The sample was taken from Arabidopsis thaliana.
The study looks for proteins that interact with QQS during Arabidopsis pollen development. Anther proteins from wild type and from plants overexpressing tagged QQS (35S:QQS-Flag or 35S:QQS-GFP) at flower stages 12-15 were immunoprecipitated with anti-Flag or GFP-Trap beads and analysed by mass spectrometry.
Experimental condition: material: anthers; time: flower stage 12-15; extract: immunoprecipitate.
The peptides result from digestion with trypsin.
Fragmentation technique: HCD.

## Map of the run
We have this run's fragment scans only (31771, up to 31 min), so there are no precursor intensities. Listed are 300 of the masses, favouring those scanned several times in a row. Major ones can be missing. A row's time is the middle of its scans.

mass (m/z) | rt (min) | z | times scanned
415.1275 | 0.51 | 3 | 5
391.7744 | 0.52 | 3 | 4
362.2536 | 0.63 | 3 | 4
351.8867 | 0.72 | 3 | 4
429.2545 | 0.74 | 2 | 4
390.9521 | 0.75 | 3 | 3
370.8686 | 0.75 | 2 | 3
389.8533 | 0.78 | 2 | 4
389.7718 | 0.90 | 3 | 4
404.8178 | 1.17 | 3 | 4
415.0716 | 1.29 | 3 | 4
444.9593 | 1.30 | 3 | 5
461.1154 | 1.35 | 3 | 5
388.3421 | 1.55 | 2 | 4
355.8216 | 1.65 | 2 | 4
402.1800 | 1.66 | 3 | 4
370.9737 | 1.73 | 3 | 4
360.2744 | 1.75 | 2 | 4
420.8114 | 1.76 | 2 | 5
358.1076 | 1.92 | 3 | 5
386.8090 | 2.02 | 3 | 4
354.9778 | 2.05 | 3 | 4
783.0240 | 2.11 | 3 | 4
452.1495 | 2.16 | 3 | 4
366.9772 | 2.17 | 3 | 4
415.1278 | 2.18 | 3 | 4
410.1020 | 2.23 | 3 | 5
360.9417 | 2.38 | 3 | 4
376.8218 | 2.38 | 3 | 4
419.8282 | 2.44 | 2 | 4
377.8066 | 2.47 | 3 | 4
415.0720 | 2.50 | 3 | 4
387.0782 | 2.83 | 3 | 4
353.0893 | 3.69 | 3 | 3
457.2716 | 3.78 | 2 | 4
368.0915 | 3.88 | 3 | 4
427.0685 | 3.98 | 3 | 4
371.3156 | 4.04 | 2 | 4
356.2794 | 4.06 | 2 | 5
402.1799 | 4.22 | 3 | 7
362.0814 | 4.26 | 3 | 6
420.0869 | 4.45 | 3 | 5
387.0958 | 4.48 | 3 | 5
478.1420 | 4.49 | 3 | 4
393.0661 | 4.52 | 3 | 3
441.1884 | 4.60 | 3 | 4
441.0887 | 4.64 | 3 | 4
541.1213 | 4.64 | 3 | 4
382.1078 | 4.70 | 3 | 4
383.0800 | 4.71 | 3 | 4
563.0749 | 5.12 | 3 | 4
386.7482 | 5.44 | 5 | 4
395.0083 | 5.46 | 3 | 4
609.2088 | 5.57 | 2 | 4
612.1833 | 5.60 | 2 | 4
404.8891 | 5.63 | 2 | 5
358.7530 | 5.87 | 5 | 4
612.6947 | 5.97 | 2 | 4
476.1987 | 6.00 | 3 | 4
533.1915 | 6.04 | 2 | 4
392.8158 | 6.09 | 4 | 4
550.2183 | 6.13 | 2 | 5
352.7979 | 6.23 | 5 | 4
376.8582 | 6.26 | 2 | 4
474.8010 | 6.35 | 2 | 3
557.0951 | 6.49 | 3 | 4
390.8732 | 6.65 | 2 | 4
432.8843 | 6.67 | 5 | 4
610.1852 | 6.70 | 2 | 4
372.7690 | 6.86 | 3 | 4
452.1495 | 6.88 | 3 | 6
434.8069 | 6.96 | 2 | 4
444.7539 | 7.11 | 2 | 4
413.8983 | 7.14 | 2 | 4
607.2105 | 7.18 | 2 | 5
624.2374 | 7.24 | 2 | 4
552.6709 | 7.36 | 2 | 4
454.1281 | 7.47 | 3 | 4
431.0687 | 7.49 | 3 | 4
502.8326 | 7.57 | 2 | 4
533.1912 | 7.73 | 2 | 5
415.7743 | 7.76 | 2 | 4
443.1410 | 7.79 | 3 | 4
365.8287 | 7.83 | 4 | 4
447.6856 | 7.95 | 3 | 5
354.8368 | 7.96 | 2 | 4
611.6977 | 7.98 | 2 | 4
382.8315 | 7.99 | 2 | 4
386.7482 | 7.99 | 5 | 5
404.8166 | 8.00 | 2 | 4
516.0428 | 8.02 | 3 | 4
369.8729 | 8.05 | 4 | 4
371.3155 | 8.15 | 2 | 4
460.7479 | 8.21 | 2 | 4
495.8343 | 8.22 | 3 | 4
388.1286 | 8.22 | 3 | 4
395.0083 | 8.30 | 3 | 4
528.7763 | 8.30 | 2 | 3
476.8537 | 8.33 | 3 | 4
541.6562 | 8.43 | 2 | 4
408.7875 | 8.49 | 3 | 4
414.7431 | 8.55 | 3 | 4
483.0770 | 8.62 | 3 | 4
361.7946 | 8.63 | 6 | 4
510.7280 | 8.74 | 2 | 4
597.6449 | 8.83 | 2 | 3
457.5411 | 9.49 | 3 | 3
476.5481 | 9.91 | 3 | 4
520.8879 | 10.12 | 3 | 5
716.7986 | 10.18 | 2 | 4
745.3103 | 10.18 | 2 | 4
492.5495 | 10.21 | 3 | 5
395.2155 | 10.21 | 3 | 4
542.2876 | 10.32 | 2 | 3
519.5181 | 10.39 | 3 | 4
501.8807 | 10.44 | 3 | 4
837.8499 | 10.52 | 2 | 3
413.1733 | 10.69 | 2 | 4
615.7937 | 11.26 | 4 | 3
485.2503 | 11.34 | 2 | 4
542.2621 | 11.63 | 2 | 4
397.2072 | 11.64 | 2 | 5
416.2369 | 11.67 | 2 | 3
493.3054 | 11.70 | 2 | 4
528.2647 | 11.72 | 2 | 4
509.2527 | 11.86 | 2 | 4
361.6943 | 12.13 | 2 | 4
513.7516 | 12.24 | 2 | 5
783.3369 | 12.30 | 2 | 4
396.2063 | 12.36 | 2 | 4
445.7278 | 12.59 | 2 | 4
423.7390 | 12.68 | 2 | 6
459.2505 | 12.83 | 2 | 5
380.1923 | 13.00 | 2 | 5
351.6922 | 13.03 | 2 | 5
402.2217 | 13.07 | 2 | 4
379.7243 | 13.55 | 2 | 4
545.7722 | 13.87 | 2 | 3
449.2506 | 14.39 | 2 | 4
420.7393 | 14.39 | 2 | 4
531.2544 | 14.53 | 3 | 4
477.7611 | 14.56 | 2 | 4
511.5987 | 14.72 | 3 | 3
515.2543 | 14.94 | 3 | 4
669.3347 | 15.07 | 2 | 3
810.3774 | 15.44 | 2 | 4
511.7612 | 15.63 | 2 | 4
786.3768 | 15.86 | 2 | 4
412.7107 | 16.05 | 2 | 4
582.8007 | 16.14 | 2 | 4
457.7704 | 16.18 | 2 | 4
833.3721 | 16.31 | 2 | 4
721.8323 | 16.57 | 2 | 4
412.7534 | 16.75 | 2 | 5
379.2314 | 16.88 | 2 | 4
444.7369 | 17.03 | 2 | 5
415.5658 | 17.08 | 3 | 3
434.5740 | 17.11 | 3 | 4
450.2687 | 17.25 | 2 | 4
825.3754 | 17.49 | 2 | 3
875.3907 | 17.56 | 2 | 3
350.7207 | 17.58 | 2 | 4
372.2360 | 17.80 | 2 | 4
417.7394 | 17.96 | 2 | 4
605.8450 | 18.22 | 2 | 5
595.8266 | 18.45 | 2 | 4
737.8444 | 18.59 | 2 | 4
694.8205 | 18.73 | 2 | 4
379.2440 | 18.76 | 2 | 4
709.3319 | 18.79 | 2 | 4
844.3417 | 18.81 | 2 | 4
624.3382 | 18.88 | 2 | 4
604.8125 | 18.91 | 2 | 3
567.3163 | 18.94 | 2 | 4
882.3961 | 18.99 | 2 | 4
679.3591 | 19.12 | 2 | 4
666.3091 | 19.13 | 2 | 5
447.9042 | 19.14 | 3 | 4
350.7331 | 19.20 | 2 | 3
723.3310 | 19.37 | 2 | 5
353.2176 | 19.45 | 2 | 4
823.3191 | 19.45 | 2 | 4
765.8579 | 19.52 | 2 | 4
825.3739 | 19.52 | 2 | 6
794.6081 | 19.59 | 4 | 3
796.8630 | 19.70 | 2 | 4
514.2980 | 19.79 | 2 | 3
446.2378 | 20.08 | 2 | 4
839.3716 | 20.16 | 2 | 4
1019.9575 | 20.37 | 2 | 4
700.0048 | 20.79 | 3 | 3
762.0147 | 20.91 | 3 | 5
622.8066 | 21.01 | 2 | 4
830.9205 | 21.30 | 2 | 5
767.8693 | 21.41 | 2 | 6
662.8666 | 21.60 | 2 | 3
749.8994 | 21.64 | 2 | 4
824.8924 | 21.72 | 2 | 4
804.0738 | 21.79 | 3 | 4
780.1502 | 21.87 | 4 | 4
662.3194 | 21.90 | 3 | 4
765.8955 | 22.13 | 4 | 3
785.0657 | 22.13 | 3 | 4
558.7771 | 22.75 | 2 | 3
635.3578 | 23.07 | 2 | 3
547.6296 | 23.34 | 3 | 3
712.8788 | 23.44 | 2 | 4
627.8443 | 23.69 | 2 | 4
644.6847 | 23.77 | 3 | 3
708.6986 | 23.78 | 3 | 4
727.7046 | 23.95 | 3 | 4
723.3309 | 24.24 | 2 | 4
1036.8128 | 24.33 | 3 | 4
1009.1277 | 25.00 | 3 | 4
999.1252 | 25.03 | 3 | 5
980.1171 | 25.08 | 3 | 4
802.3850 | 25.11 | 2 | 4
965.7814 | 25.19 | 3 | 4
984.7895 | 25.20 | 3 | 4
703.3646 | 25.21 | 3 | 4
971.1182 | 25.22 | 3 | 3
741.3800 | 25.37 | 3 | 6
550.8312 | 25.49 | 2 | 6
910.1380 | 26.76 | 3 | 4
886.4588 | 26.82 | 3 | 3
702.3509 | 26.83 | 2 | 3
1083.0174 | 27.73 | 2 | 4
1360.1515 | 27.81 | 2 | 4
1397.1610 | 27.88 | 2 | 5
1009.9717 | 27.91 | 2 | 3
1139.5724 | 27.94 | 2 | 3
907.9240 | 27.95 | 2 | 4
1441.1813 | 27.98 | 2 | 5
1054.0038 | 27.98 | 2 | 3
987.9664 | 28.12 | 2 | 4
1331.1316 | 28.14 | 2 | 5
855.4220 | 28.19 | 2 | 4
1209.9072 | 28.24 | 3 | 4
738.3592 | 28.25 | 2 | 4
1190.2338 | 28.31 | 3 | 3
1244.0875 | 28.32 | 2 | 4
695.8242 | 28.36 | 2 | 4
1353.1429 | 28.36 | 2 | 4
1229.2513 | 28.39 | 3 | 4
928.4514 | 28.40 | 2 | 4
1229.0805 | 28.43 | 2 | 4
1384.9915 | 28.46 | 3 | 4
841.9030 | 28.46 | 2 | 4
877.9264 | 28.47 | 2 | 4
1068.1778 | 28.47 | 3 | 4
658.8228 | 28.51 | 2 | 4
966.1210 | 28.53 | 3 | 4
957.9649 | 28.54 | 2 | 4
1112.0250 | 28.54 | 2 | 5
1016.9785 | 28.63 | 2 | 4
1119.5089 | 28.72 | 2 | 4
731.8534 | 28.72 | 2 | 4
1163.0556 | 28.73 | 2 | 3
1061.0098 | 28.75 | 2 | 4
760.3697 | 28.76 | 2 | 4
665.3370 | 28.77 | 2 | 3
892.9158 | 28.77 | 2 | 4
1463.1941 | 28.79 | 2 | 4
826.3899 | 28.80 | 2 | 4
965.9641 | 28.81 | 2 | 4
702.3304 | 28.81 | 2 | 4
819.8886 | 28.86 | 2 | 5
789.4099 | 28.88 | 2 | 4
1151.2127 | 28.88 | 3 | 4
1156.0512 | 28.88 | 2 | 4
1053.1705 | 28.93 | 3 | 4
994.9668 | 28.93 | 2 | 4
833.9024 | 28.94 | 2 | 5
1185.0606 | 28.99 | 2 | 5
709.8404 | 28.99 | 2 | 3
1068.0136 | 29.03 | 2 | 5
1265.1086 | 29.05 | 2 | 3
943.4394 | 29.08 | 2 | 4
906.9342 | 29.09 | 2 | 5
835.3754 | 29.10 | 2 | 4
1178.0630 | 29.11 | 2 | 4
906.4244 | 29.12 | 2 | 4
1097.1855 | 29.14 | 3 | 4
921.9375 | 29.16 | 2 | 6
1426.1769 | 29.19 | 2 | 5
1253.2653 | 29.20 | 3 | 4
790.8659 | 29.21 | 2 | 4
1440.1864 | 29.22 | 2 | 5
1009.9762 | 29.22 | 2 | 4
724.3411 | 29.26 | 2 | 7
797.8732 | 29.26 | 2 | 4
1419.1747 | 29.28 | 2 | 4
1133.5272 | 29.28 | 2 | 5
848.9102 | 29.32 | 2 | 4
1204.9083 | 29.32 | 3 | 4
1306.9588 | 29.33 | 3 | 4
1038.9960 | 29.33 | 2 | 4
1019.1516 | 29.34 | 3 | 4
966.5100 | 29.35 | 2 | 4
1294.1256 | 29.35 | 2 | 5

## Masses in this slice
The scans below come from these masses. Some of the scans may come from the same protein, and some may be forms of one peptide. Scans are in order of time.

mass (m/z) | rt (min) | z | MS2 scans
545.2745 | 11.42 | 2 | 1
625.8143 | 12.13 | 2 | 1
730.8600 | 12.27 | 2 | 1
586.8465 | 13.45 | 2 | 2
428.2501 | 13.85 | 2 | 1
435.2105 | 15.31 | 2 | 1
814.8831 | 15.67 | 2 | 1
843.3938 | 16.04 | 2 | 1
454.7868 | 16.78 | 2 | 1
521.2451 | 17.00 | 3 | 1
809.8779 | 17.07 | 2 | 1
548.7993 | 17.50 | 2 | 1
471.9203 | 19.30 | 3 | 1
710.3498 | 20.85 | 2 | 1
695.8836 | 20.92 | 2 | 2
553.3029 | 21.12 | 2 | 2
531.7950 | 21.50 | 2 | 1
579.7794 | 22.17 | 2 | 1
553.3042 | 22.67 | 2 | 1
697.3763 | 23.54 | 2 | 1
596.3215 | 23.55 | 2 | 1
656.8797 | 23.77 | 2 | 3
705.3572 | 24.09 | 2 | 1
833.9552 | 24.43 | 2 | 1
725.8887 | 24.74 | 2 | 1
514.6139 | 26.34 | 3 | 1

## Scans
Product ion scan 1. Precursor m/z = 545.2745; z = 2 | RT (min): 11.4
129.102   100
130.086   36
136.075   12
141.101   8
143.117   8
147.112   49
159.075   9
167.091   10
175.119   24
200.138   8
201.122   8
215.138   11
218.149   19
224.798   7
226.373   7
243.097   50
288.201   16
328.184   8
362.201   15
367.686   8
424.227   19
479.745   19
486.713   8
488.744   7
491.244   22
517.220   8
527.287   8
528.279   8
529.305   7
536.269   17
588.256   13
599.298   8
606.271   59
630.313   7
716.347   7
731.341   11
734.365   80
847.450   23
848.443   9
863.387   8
ID: (+42.01)-AEIKDEGSAK (firm, 99%)
Assigned peaks: y1-H2O 129.102; y1-NH3 130.086; y1 147.112; internal-SA 159.075; y2-H2O 200.138; y2-NH3 201.122; y2 218.149; b2 243.097; a3 328.184; y4 362.201; y7++ 367.686; y8++ 424.227; y9-H2O++ 479.745; y9++ 488.744; y5 491.244; p-H2O++ 536.269; y6-H2O 588.256; b5 599.298; y6 606.271; y7-H2O 716.347; y7 734.365; y8 847.450

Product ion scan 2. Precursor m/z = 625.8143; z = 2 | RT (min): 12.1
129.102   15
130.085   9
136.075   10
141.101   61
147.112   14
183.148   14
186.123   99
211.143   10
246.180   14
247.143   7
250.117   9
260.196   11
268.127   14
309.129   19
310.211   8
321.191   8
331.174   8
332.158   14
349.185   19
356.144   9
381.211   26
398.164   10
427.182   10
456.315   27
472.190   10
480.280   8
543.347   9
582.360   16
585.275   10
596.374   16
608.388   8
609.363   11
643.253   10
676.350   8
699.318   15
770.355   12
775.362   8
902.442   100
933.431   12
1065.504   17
ID: (+57.02)-KYPEEASELK (fair, 80%); K(+57.02)YPEEASELK (speculative, 10%)
The peaks do not settle the modification site.
Assigned peaks under the best match: y1-H2O 129.102; y1-NH3 130.085; Imm-Y 136.075; y1 147.112; b1 186.123; y2 260.196; a2 321.191; b2-H2O 331.174; b2-NH3 332.158; b2 349.185; internal-PEE 356.144; internal-PEEA 427.182; internal-PEEASE 643.253; y6 676.350; b6 775.362; y8 902.442; y9 1065.504

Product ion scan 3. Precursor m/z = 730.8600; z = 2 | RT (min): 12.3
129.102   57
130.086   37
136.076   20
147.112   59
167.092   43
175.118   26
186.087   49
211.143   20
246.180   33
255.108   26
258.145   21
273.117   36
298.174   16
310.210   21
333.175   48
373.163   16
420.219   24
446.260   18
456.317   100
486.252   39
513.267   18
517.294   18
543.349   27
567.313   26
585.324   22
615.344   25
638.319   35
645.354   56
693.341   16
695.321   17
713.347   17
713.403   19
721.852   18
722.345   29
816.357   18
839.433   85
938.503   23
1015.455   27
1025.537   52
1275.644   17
ID: ANSYSVH(+57.02)GAALGEK (fair, 75%); none of these (speculative, 25%)
Assigned peaks: y1-H2O 129.102; y1-NH3 130.086; Imm-Y 136.076; y1 147.112; b2 186.087; b3-H2O 255.108; y2-H2O 258.145; b3 273.117; y3 333.175; y8++ 420.219; y4 446.260; y10++ 513.267; y5 517.294; y12++ 638.319; y7 645.354; p-H2O++ 721.852; p-NH3++ 722.345; b7 816.357; y8 839.433; y9 938.503; b10 1015.455; y10 1025.537; y12 1275.644

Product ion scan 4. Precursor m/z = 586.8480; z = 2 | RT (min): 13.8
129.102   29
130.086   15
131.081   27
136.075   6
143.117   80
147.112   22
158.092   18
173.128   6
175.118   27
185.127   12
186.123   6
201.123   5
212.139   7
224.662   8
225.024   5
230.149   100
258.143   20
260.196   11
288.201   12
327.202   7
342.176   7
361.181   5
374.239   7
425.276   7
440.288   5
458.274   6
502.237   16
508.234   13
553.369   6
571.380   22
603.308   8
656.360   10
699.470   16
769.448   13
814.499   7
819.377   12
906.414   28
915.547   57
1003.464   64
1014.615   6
ID: (+57.02)-TVTDKPTLIK (fair, 80%); none of these (speculative, 20%)
Assigned peaks: y1-H2O 129.102; y1-NH3 130.086; a1 131.081; y1 147.112; internal-VT-CO 173.128; internal-VT 201.123; a2 230.149; b2 258.143; y2 260.196; internal-KPT 327.202; internal-PTLI 425.276; internal-KPTL 440.288; y8++ 458.274; y5-H2O 553.369; y5 571.380; y6 699.470; y7 814.499; y8 915.547; y9 1014.615

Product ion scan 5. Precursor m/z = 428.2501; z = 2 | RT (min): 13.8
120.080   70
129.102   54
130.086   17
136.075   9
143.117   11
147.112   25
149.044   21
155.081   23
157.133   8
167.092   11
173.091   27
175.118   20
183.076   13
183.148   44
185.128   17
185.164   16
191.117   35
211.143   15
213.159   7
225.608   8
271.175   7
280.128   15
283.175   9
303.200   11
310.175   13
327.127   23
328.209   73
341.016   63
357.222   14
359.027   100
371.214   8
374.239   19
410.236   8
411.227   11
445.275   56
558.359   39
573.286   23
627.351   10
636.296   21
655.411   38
ID: EAPLAAGVK (firm, 99%)
Assigned peaks: y1-H2O 129.102; y1-NH3 130.086; y1 147.112; a2 173.091; b2-H2O 183.076; b3-H2O 280.128; y3 303.200; y7++ 328.209; y4 374.239; internal-PLAAG 410.236; y5 445.275; y6 558.359; y7 655.411

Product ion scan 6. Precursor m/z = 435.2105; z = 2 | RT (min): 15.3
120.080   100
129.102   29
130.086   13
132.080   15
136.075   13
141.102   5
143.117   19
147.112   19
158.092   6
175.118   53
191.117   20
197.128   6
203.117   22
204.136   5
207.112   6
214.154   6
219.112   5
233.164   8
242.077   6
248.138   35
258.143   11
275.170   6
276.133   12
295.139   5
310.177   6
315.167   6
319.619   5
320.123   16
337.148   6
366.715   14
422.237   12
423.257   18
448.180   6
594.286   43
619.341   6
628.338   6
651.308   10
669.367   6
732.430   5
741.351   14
ID: (+57.02)-AFGDFQK (fair, 65%); none of these (speculative, 35%)
Assigned peaks: Imm-F 120.080; y1-H2O 129.102; y1-NH3 130.086; y1 147.112; a2 248.138; y2-NH3 258.143; y2 275.170; b2 276.133; internal-FGD 320.123; y3 422.237; b4 448.180; y5 594.286; y6 741.351

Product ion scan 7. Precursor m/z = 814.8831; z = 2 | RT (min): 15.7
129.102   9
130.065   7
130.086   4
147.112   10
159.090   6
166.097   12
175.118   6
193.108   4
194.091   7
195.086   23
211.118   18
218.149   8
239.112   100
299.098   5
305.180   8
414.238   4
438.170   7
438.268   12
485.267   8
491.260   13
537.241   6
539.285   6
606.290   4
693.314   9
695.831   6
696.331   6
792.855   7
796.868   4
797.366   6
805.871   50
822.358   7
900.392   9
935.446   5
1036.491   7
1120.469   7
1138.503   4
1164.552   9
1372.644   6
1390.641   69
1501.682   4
ID: HTPEGATLESDWSAK (firm, 99%)
Assigned peaks: y1-H2O 129.102; y1-NH3 130.086; y1 147.112; Imm-W 159.090; a2 211.118; y2 218.149; b2 239.112; y3 305.180; y4 491.260; y5 606.290; y6 693.314; y13++ 695.831; y13++ M+1 696.331; p-H2O++ 805.871; y7 822.358; y8 935.446; y9 1036.491; b11-H2O 1120.469; b11 1138.503; y11 1164.552; y13-H2O 1372.644; y13 1390.641

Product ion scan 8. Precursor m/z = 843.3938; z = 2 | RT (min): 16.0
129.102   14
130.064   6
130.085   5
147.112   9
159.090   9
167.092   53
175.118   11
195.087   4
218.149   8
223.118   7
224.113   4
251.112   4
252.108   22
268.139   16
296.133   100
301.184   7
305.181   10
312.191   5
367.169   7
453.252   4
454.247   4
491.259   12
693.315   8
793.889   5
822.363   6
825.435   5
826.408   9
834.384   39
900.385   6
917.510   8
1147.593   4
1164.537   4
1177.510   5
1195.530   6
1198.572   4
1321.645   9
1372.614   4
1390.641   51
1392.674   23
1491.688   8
Compared with scan 7, the neutral mass is about 57.02 Da heavier. Recurring here: scan 7's y1, y2, y3, y4, y6, y7, y11 and y13. Moved by the same mass: that scan's b2 to 296.133.
ID: H(+57.02)TPEGATLESDWSAK (tentative, 50%); (+57.02)-HTPEGATLESDWSAK (tentative, 40%)
The peaks do not settle the modification site.
Assigned peaks under the best match: y1-H2O 129.102; y1-NH3 130.085; y1 147.112; Imm-W 159.090; a1 167.092; y2 218.149; a2 268.139; b2 296.133; y3 305.181; y4 491.259; y6 693.315; y7 822.363; p-H2O++ 834.384; y11 1164.537; b11-H2O 1177.510; y13 1390.641; y14 1491.688

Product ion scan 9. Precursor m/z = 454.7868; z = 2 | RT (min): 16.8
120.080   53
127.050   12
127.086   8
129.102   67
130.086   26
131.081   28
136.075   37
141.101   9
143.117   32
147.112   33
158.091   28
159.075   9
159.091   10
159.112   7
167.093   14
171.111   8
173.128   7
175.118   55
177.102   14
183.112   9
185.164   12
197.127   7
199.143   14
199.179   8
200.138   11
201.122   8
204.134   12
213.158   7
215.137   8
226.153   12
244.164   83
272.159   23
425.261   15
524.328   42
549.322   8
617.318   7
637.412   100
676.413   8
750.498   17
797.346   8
ID: (+57.02)-TLIVIHR (good, 85%); none of these (speculative, 15%)
Assigned peaks: a1 131.081; y1-NH3 158.091; b1 159.075; y1 175.118; internal-IV-CO 185.164; internal-IV 213.158; a2 244.164; b2 272.159; y3 425.261; y4 524.328; y5 637.412; y6 750.498

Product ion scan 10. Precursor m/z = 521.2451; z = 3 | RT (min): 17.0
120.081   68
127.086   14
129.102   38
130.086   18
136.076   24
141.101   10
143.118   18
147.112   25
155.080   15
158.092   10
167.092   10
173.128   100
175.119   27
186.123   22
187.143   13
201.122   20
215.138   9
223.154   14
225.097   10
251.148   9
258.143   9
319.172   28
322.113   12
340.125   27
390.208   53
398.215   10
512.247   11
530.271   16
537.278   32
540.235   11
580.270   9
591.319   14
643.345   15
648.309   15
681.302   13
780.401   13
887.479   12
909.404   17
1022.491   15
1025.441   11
ID: SLDSHIEDQFASGR (firm, 99%)
Assigned peaks: Imm-F 120.081; y1-NH3 158.092; a2 173.128; y1 175.119; b2 201.122; internal-HI-CO 223.154; internal-SH 225.097; internal-HI 251.148; y3 319.172; internal-DSH-H2O 322.113; internal-DSH 340.125; y4 390.208; a5 512.247; y5 537.278; b5 540.235; y10++ 580.270; y6-NH3 648.309; y12++ 681.302; y8 909.404; y9 1022.491; b9 1025.441

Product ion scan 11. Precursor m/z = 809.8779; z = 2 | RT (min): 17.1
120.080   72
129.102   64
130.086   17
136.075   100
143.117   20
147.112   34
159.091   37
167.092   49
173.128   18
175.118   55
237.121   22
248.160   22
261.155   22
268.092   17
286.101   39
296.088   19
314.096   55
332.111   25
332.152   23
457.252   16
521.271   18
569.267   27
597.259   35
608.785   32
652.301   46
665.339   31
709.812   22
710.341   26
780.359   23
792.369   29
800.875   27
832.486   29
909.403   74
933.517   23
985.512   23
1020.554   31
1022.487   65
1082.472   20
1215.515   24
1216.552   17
Relative to scan 10, the neutral mass is about 57.03 Da heavier. Shared peaks include scan 10's y1, y8 and y9. Shifted by that mass, divided by the ion's charge: that scan's b5 to 597.259, b9 to 1082.472, y10++ to 608.785, y12++ to 709.812.
ID: SLDSH(+57.02)IEDQFASGR (good, 90%)
Assigned peaks: Imm-F 120.080; a2 173.128; y1 175.118; a5 569.267; b5 597.259; y10++ 608.785; y11++ 652.301; y6 665.339; y12++ 709.812; b6 710.341; y7 780.359; p-H2O++ 800.875; y8 909.403; y9 1022.487; b9 1082.472; y10 1216.552

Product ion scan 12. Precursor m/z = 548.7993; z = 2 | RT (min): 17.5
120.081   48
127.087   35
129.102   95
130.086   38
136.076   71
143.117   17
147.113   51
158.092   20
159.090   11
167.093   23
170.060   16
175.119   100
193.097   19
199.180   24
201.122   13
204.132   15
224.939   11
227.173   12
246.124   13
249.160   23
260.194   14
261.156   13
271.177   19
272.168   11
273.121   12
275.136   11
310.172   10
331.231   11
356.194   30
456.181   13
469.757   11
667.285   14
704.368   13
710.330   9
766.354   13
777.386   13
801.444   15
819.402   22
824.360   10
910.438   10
ID: (+57.02)-THNWAVALK (fair, 80%); TH(+57.02)NWAVALK (speculative, 5%); none of these (speculative, 15%)
The peaks do not settle the modification site.
Assigned peaks under the best match: y1-H2O 129.102; y1-NH3 130.086; y1 147.113; Imm-W 159.090; y2 260.194; y3 331.231; y8++ 469.757; b5 667.285; b6 766.354; y7 801.444

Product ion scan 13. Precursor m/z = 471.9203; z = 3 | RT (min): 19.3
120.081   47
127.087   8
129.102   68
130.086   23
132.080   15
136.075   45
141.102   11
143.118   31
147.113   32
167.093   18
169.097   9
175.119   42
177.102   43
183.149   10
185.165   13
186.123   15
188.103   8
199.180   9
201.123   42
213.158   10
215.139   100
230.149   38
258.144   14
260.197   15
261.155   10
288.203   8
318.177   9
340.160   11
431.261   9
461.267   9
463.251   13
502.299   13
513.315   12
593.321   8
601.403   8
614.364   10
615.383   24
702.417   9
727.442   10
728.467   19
ID: DLYTH(+57.02)LTPIQR (fair, 75%); none of these (speculative, 25%)
Assigned peaks: Imm-Y 136.075; y1 175.119; a2 201.123; y7++ 461.267; y4 513.315; y9++ 593.321; y5 614.364; y6 727.442

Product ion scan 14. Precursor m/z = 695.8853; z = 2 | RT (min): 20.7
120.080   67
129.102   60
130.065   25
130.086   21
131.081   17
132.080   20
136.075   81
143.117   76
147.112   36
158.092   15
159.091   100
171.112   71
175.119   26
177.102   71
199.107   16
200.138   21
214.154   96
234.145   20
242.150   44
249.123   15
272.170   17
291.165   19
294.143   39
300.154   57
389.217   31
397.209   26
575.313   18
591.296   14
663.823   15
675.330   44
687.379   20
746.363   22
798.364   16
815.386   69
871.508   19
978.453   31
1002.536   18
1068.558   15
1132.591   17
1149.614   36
ID: (+57.02)-AIFMAISATRPR (fair, 70%); none of these (speculative, 30%)
Assigned peaks: Imm-F 120.080; y1-NH3 158.092; y1 175.119; a2 214.154; b2 242.150; y2 272.170; b3 389.217; y10++ 575.313; b5 591.296; y6 687.379; y8 871.508; y9 1002.536; y10-NH3 1132.591; y10 1149.614

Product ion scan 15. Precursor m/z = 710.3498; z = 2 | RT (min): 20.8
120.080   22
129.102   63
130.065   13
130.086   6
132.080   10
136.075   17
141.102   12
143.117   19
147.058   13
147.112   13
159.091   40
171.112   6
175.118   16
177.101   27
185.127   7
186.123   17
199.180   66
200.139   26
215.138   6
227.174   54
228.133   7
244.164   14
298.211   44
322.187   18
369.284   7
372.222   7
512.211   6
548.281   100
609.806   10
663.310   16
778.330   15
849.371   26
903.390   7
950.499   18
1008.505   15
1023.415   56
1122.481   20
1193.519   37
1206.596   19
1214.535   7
ID: IIAVC(+71.04)ADDPEFR (good, 90%)
Assigned peaks: Imm-F 120.080; internal-AV-CO 143.117; internal-AV 171.112; y1 175.118; internal-IA 185.127; a2 199.180; b2 227.174; b3 298.211; y2 322.187; y8++ 512.211; y4 548.281; y5 663.310; y6 778.330; y7 849.371; y8 1023.415; y9 1122.481; y10 1193.519

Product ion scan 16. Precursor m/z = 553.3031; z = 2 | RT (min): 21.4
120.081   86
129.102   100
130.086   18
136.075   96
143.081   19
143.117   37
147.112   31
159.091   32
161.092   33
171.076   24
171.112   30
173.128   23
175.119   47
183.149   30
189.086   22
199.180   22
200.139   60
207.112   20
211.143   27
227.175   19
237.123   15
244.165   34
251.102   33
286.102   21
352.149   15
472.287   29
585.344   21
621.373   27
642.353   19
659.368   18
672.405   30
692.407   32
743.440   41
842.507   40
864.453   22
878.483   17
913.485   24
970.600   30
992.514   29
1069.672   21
ID: LGAD(+57.02)AFLVSR (good, 90%)
Assigned peaks: Imm-F 120.081; a2 143.117; b2 171.112; y1 175.119; y5 621.373; y6 692.407; y7 864.453; y9 992.514

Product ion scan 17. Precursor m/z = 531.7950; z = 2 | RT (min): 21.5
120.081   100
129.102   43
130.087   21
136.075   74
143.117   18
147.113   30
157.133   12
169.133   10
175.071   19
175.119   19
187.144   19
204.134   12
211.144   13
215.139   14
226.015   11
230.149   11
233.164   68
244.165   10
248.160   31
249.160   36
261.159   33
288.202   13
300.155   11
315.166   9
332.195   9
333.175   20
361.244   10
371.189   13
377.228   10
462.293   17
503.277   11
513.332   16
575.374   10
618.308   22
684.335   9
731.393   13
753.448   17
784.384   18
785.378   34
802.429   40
ID: FLAIDAVE(+57.02)K (fair, 75%); none of these (speculative, 25%)
Assigned peaks: Imm-F 120.081; y1-H2O 129.102; y1-NH3 130.087; y1 147.113; a2 233.164; b2 261.159; internal-AID 300.155; y2-H2O 315.166; b3 332.195; y2 333.175; internal-AIDA 371.189; y4 503.277; y5 618.308; y6 731.393; y7 802.429

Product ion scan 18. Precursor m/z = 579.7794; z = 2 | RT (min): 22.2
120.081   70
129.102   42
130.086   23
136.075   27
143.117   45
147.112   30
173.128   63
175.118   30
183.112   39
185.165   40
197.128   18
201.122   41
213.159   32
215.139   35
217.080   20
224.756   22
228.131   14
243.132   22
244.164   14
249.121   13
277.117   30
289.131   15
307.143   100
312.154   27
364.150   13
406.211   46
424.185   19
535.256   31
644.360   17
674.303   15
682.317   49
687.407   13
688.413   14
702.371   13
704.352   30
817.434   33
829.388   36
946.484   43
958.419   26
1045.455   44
ID: LSEFFEVC(+57.02)K (firm, 99%)
Assigned peaks: Imm-F 120.081; y1-H2O 129.102; y1-NH3 130.086; y1 147.112; a2 173.128; b2-H2O 183.112; b2 201.122; internal-SE 217.080; internal-EF-CO 249.121; internal-EF 277.117; y2-H2O 289.131; y2 307.143; b3-H2O 312.154; internal-SEF 364.150; y3 406.211; internal-EFF 424.185; y4 535.256; y5 682.317; y6 829.388; y7 958.419; y8 1045.455

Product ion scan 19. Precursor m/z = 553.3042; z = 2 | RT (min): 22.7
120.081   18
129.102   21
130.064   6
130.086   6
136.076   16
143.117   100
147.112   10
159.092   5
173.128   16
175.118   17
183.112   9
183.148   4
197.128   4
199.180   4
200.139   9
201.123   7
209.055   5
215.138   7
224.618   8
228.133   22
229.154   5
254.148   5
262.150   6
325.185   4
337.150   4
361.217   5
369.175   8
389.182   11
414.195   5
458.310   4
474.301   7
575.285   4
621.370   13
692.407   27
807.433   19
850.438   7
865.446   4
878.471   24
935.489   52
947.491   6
Same precursor as scan 16. A modification may sit on another residue here, which would move the fragments between the two sites. Recurring here: scan 16's y1, y5 and y6.
ID: (+57.02)-LGADAFLVSR (good, 85%); none of these (speculative, 15%)
Assigned peaks: Imm-F 120.081; a1 143.117; y1 175.118; a2 200.139; b2 228.133; y2 262.150; y3 361.217; b4 414.195; y4 474.301; y5 621.370; y6 692.407; y7 807.433; y8 878.471; y9 935.489

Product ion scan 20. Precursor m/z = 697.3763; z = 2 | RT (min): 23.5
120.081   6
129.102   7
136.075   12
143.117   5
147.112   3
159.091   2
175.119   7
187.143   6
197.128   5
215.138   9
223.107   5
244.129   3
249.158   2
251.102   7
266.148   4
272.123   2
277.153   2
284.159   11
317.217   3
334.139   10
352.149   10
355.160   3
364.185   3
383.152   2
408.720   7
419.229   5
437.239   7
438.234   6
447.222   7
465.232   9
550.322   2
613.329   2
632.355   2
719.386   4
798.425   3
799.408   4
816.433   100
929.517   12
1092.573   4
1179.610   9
ID: ITSYLPSGGPFVR (firm, 99%)
Assigned peaks: Imm-F 120.081; Imm-Y 136.075; y1 175.119; a2 187.143; b2-H2O 197.128; b2 215.138; internal-SY-CO 223.107; internal-YL-CO 249.158; internal-SY 251.102; internal-YL 277.153; b3-H2O 284.159; internal-TSY-H2O 334.139; internal-TSY 352.149; internal-SYL 364.185; y8++ 408.720; a4 437.239; b4-H2O 447.222; b4 465.232; y6 632.355; y7 719.386; y8-H2O 798.425; y8-NH3 799.408; y8 816.433; y9 929.517; y10 1092.573; y11 1179.610

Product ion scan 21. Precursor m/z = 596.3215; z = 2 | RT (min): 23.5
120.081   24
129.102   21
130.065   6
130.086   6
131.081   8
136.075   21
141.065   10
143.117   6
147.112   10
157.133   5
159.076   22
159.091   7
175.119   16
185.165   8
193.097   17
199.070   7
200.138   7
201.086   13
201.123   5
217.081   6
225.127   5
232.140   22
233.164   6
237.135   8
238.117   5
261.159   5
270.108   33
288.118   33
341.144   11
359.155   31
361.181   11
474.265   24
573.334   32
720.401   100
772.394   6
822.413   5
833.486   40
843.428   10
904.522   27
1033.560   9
ID: ASEAIFVLEGR (firm, 99%)
Assigned peaks: Imm-F 120.081; a2 131.081; b2-H2O 141.065; b2 159.076; y1 175.119; internal-SE-H2O 199.070; internal-EA 201.086; internal-SE 217.081; y2 232.140; internal-IF-CO 233.164; internal-IF 261.159; b3-H2O 270.108; b3 288.118; b4-H2O 341.144; b4 359.155; y3 361.181; y4 474.265; y5 573.334; y6 720.401; y7 833.486; y8 904.522; y9 1033.560

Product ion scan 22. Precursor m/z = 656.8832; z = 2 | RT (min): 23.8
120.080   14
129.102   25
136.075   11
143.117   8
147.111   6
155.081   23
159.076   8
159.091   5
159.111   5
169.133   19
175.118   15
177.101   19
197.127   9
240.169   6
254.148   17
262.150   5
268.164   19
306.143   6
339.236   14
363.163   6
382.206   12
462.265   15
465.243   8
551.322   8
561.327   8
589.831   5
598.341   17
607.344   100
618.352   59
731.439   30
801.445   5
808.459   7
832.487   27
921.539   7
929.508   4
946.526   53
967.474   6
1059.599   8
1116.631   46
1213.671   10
ID: VPGLNTLGVSISR (firm, 99%)
Assigned peaks: internal-PG 155.081; a2 169.133; y1 175.118; b2 197.127; b3 254.148; y2 262.150; internal-PGL 268.164; internal-PGLN 382.206; y4 462.265; y5 561.327; y12-H2O++ 598.341; y12++ 607.344; y6 618.352; y7 731.439; y8 832.487; y9-NH3 929.508; y9 946.526; y10 1059.599; y11 1116.631; y12 1213.671

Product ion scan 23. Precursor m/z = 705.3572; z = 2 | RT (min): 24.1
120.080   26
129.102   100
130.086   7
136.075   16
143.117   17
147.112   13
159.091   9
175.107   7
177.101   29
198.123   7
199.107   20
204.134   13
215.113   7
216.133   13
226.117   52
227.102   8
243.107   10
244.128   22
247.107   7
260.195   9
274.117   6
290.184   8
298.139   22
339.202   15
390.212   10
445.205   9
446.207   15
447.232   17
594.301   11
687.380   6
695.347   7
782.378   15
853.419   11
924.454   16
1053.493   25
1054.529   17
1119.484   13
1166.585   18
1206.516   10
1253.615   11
ID: (+57.02)-VSIEAASTFGWGK (good, 85%); none of these (speculative, 15%)
Assigned peaks: Imm-F 120.080; a1 129.102; y1-NH3 130.086; y1 147.112; Imm-W 159.091; y2 204.134; a2 216.133; b2-H2O 226.117; b2 244.128; b3-H2O 339.202; y3 390.212; y4 447.232; y5 594.301; y6 695.347; y7 782.378; y8 853.419; y9 924.454; y10 1053.493; y11 1166.585; y12 1253.615

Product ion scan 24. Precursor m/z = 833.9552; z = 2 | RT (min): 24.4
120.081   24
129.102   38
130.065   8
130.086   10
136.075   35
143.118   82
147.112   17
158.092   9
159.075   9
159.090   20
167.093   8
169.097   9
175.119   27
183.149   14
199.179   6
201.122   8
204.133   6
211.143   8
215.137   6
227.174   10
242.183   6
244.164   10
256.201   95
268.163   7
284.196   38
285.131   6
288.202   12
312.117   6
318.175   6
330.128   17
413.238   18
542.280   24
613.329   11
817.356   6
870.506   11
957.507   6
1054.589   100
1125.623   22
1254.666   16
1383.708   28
ID: (+57.02)-LLEEAPSPALTAELR (tentative, 60%); none of these (tentative, 40%)
Assigned peaks: a1 143.118; y1-NH3 158.092; internal-AP 169.097; y1 175.119; internal-LT 215.137; a2 256.201; b2 284.196; y2 288.202; internal-EEA-H2O 312.117; internal-EEA 330.128; b3 413.238; b4 542.280; y8 870.506; y10 1054.589; y11 1125.623; y12 1254.666; y13 1383.708

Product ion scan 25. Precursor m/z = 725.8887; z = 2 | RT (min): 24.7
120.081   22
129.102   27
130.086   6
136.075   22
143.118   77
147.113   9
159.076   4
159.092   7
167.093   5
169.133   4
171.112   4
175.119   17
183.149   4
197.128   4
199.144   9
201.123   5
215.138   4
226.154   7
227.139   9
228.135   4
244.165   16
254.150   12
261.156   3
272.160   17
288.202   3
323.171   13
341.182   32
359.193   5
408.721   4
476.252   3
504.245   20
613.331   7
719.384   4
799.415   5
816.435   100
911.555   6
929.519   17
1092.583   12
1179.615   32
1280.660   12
Against scan 20, this peptide measures about 57.02 Da heavier. Shared peaks include scan 20's y1, y7, y8, y8++, y9, y10 and y11. Shifted by that mass: that scan's b2 to 272.160.
ID: (+57.02)-ITSYLPSGGPFVR (good, 85%); none of these (speculative, 15%)
Assigned peaks: Imm-F 120.081; Imm-Y 136.075; a1 143.118; b1 171.112; y1 175.119; a2 244.165; b2-H2O 254.150; b2 272.160; b3-H2O 341.182; b3 359.193; y8++ 408.721; b4-H2O 504.245; y7 719.384; y8-NH3 799.415; y8 816.435; y9 929.519; y10 1092.583; y11 1179.615; y12 1280.660

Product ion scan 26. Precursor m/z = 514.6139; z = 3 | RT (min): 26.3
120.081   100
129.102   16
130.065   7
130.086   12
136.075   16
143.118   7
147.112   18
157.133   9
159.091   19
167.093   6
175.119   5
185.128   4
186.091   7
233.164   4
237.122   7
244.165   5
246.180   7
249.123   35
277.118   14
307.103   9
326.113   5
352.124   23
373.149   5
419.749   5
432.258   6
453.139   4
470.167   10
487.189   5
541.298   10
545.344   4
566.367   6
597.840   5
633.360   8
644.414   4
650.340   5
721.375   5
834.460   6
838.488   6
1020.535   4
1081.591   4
ID: FEALGWH(+57.02)VIWVK (good, 90%)
Assigned peaks: Imm-F 120.081; y1-H2O 129.102; y1-NH3 130.086; y1 147.112; internal-AL-CO 157.133; Imm-W 159.091; internal-AL 185.128; y2 246.180; a2 249.123; b2 277.118; y6++ 419.749; y3 432.258; y8++ 541.298; y4 545.344; y9++ 597.840; y10++ 633.360; y5 644.414; y6 838.488; y8 1081.591

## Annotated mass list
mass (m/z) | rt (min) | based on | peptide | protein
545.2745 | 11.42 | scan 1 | (+42.01)-AEIKDEGSAK | PPA2
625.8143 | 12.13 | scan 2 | (+57.02)-KYPEEASELK (site uncertain) | TKL-1
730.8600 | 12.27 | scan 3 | ANSYSVH(+57.02)GAALGEK (uncertain) | TKL-1 (or a close relative), if the peptide is right
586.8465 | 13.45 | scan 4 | (+57.02)-TVTDKPTLIK (uncertain) | TKL-1, if the peptide is right
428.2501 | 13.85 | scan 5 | EAPLAAGVK | At5g35200
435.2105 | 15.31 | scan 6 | (+57.02)-AFGDFQK (uncertain) | TKL-1, if the peptide is right
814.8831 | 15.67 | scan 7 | HTPEGATLESDWSAK | TKL-1
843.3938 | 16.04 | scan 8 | H(+57.02)TPEGATLESDWSAK (site uncertain) | TKL-1
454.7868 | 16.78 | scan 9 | (+57.02)-TLIVIHR | At5g35200 (or a close relative)
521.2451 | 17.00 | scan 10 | SLDSHIEDQFASGR | RPS8A
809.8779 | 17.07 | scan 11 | SLDSH(+57.02)IEDQFASGR | RPS8A
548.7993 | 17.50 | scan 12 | (+57.02)-THNWAVALK (site uncertain) | At5g35200
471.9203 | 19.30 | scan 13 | DLYTH(+57.02)LTPIQR (uncertain) | CAC3, if the peptide is right
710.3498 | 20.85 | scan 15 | IIAVC(+71.04)ADDPEFR | PPA2
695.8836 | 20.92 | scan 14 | (+57.02)-AIFMAISATRPR (uncertain) | At5g35200, if the peptide is right
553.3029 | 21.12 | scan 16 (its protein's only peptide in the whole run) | LGAD(+57.02)AFLVSR | CAD7 (or a close relative) (rests on one peptide)
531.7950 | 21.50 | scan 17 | FLAIDAVE(+57.02)K (uncertain) | TKL-1 (or a close relative), if the peptide is right
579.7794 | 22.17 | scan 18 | LSEFFEVC(+57.02)K | At5g35200
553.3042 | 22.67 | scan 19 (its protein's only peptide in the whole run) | (+57.02)-LGADAFLVSR | CAD7 (or a close relative) (rests on one peptide)
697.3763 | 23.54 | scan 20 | ITSYLPSGGPFVR | CAC2
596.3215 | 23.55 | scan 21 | ASEAIFVLEGR | GLP8
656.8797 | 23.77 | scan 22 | VPGLNTLGVSISR | GLP8
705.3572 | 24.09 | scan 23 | (+57.02)-VSIEAASTFGWGK | TKL-1
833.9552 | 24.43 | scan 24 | (+57.02)-LLEEAPSPALTAELR (uncertain) | CAC2, if the peptide is right
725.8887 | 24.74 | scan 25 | (+57.02)-ITSYLPSGGPFVR | CAC2
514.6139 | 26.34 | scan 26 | FEALGWH(+57.02)VIWVK | TKL-1 (or a close relative)

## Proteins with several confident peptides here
- Scans 1 and 15: 2 peptides of Soluble inorganic pyrophosphatase 2 (PPA2, P21216). These scans cover residues 2-11 and 144-155 of its 218 residues.
- Scans 2, 7, 8, 23 and 26: 4 peptides of Transketolase-1, chloroplastic (TKL-1, Q8RWV0). These scans cover residues 283-294, 376-390, 397-406 and 687-699 of its 741 residues. 1 of the peptides could also come from a close relative. Scans 3, 4, 6 and 17 may belong here too.
- Scans 5, 9, 12 and 18: 4 peptides of Putative clathrin assembly protein At5g35200 (At5g35200, Q9LHS0). These scans cover residues 86-101, 264-272 and 302-310 of its 544 residues. 1 of the peptides could also come from a close relative. Scan 14 may belong here too.
- Scans 21 and 22: 2 peptides of Germin-like protein subfamily 2 member 3 (GLP8, P93000). These scans cover residues 85-97 and 114-124 of its 219 residues.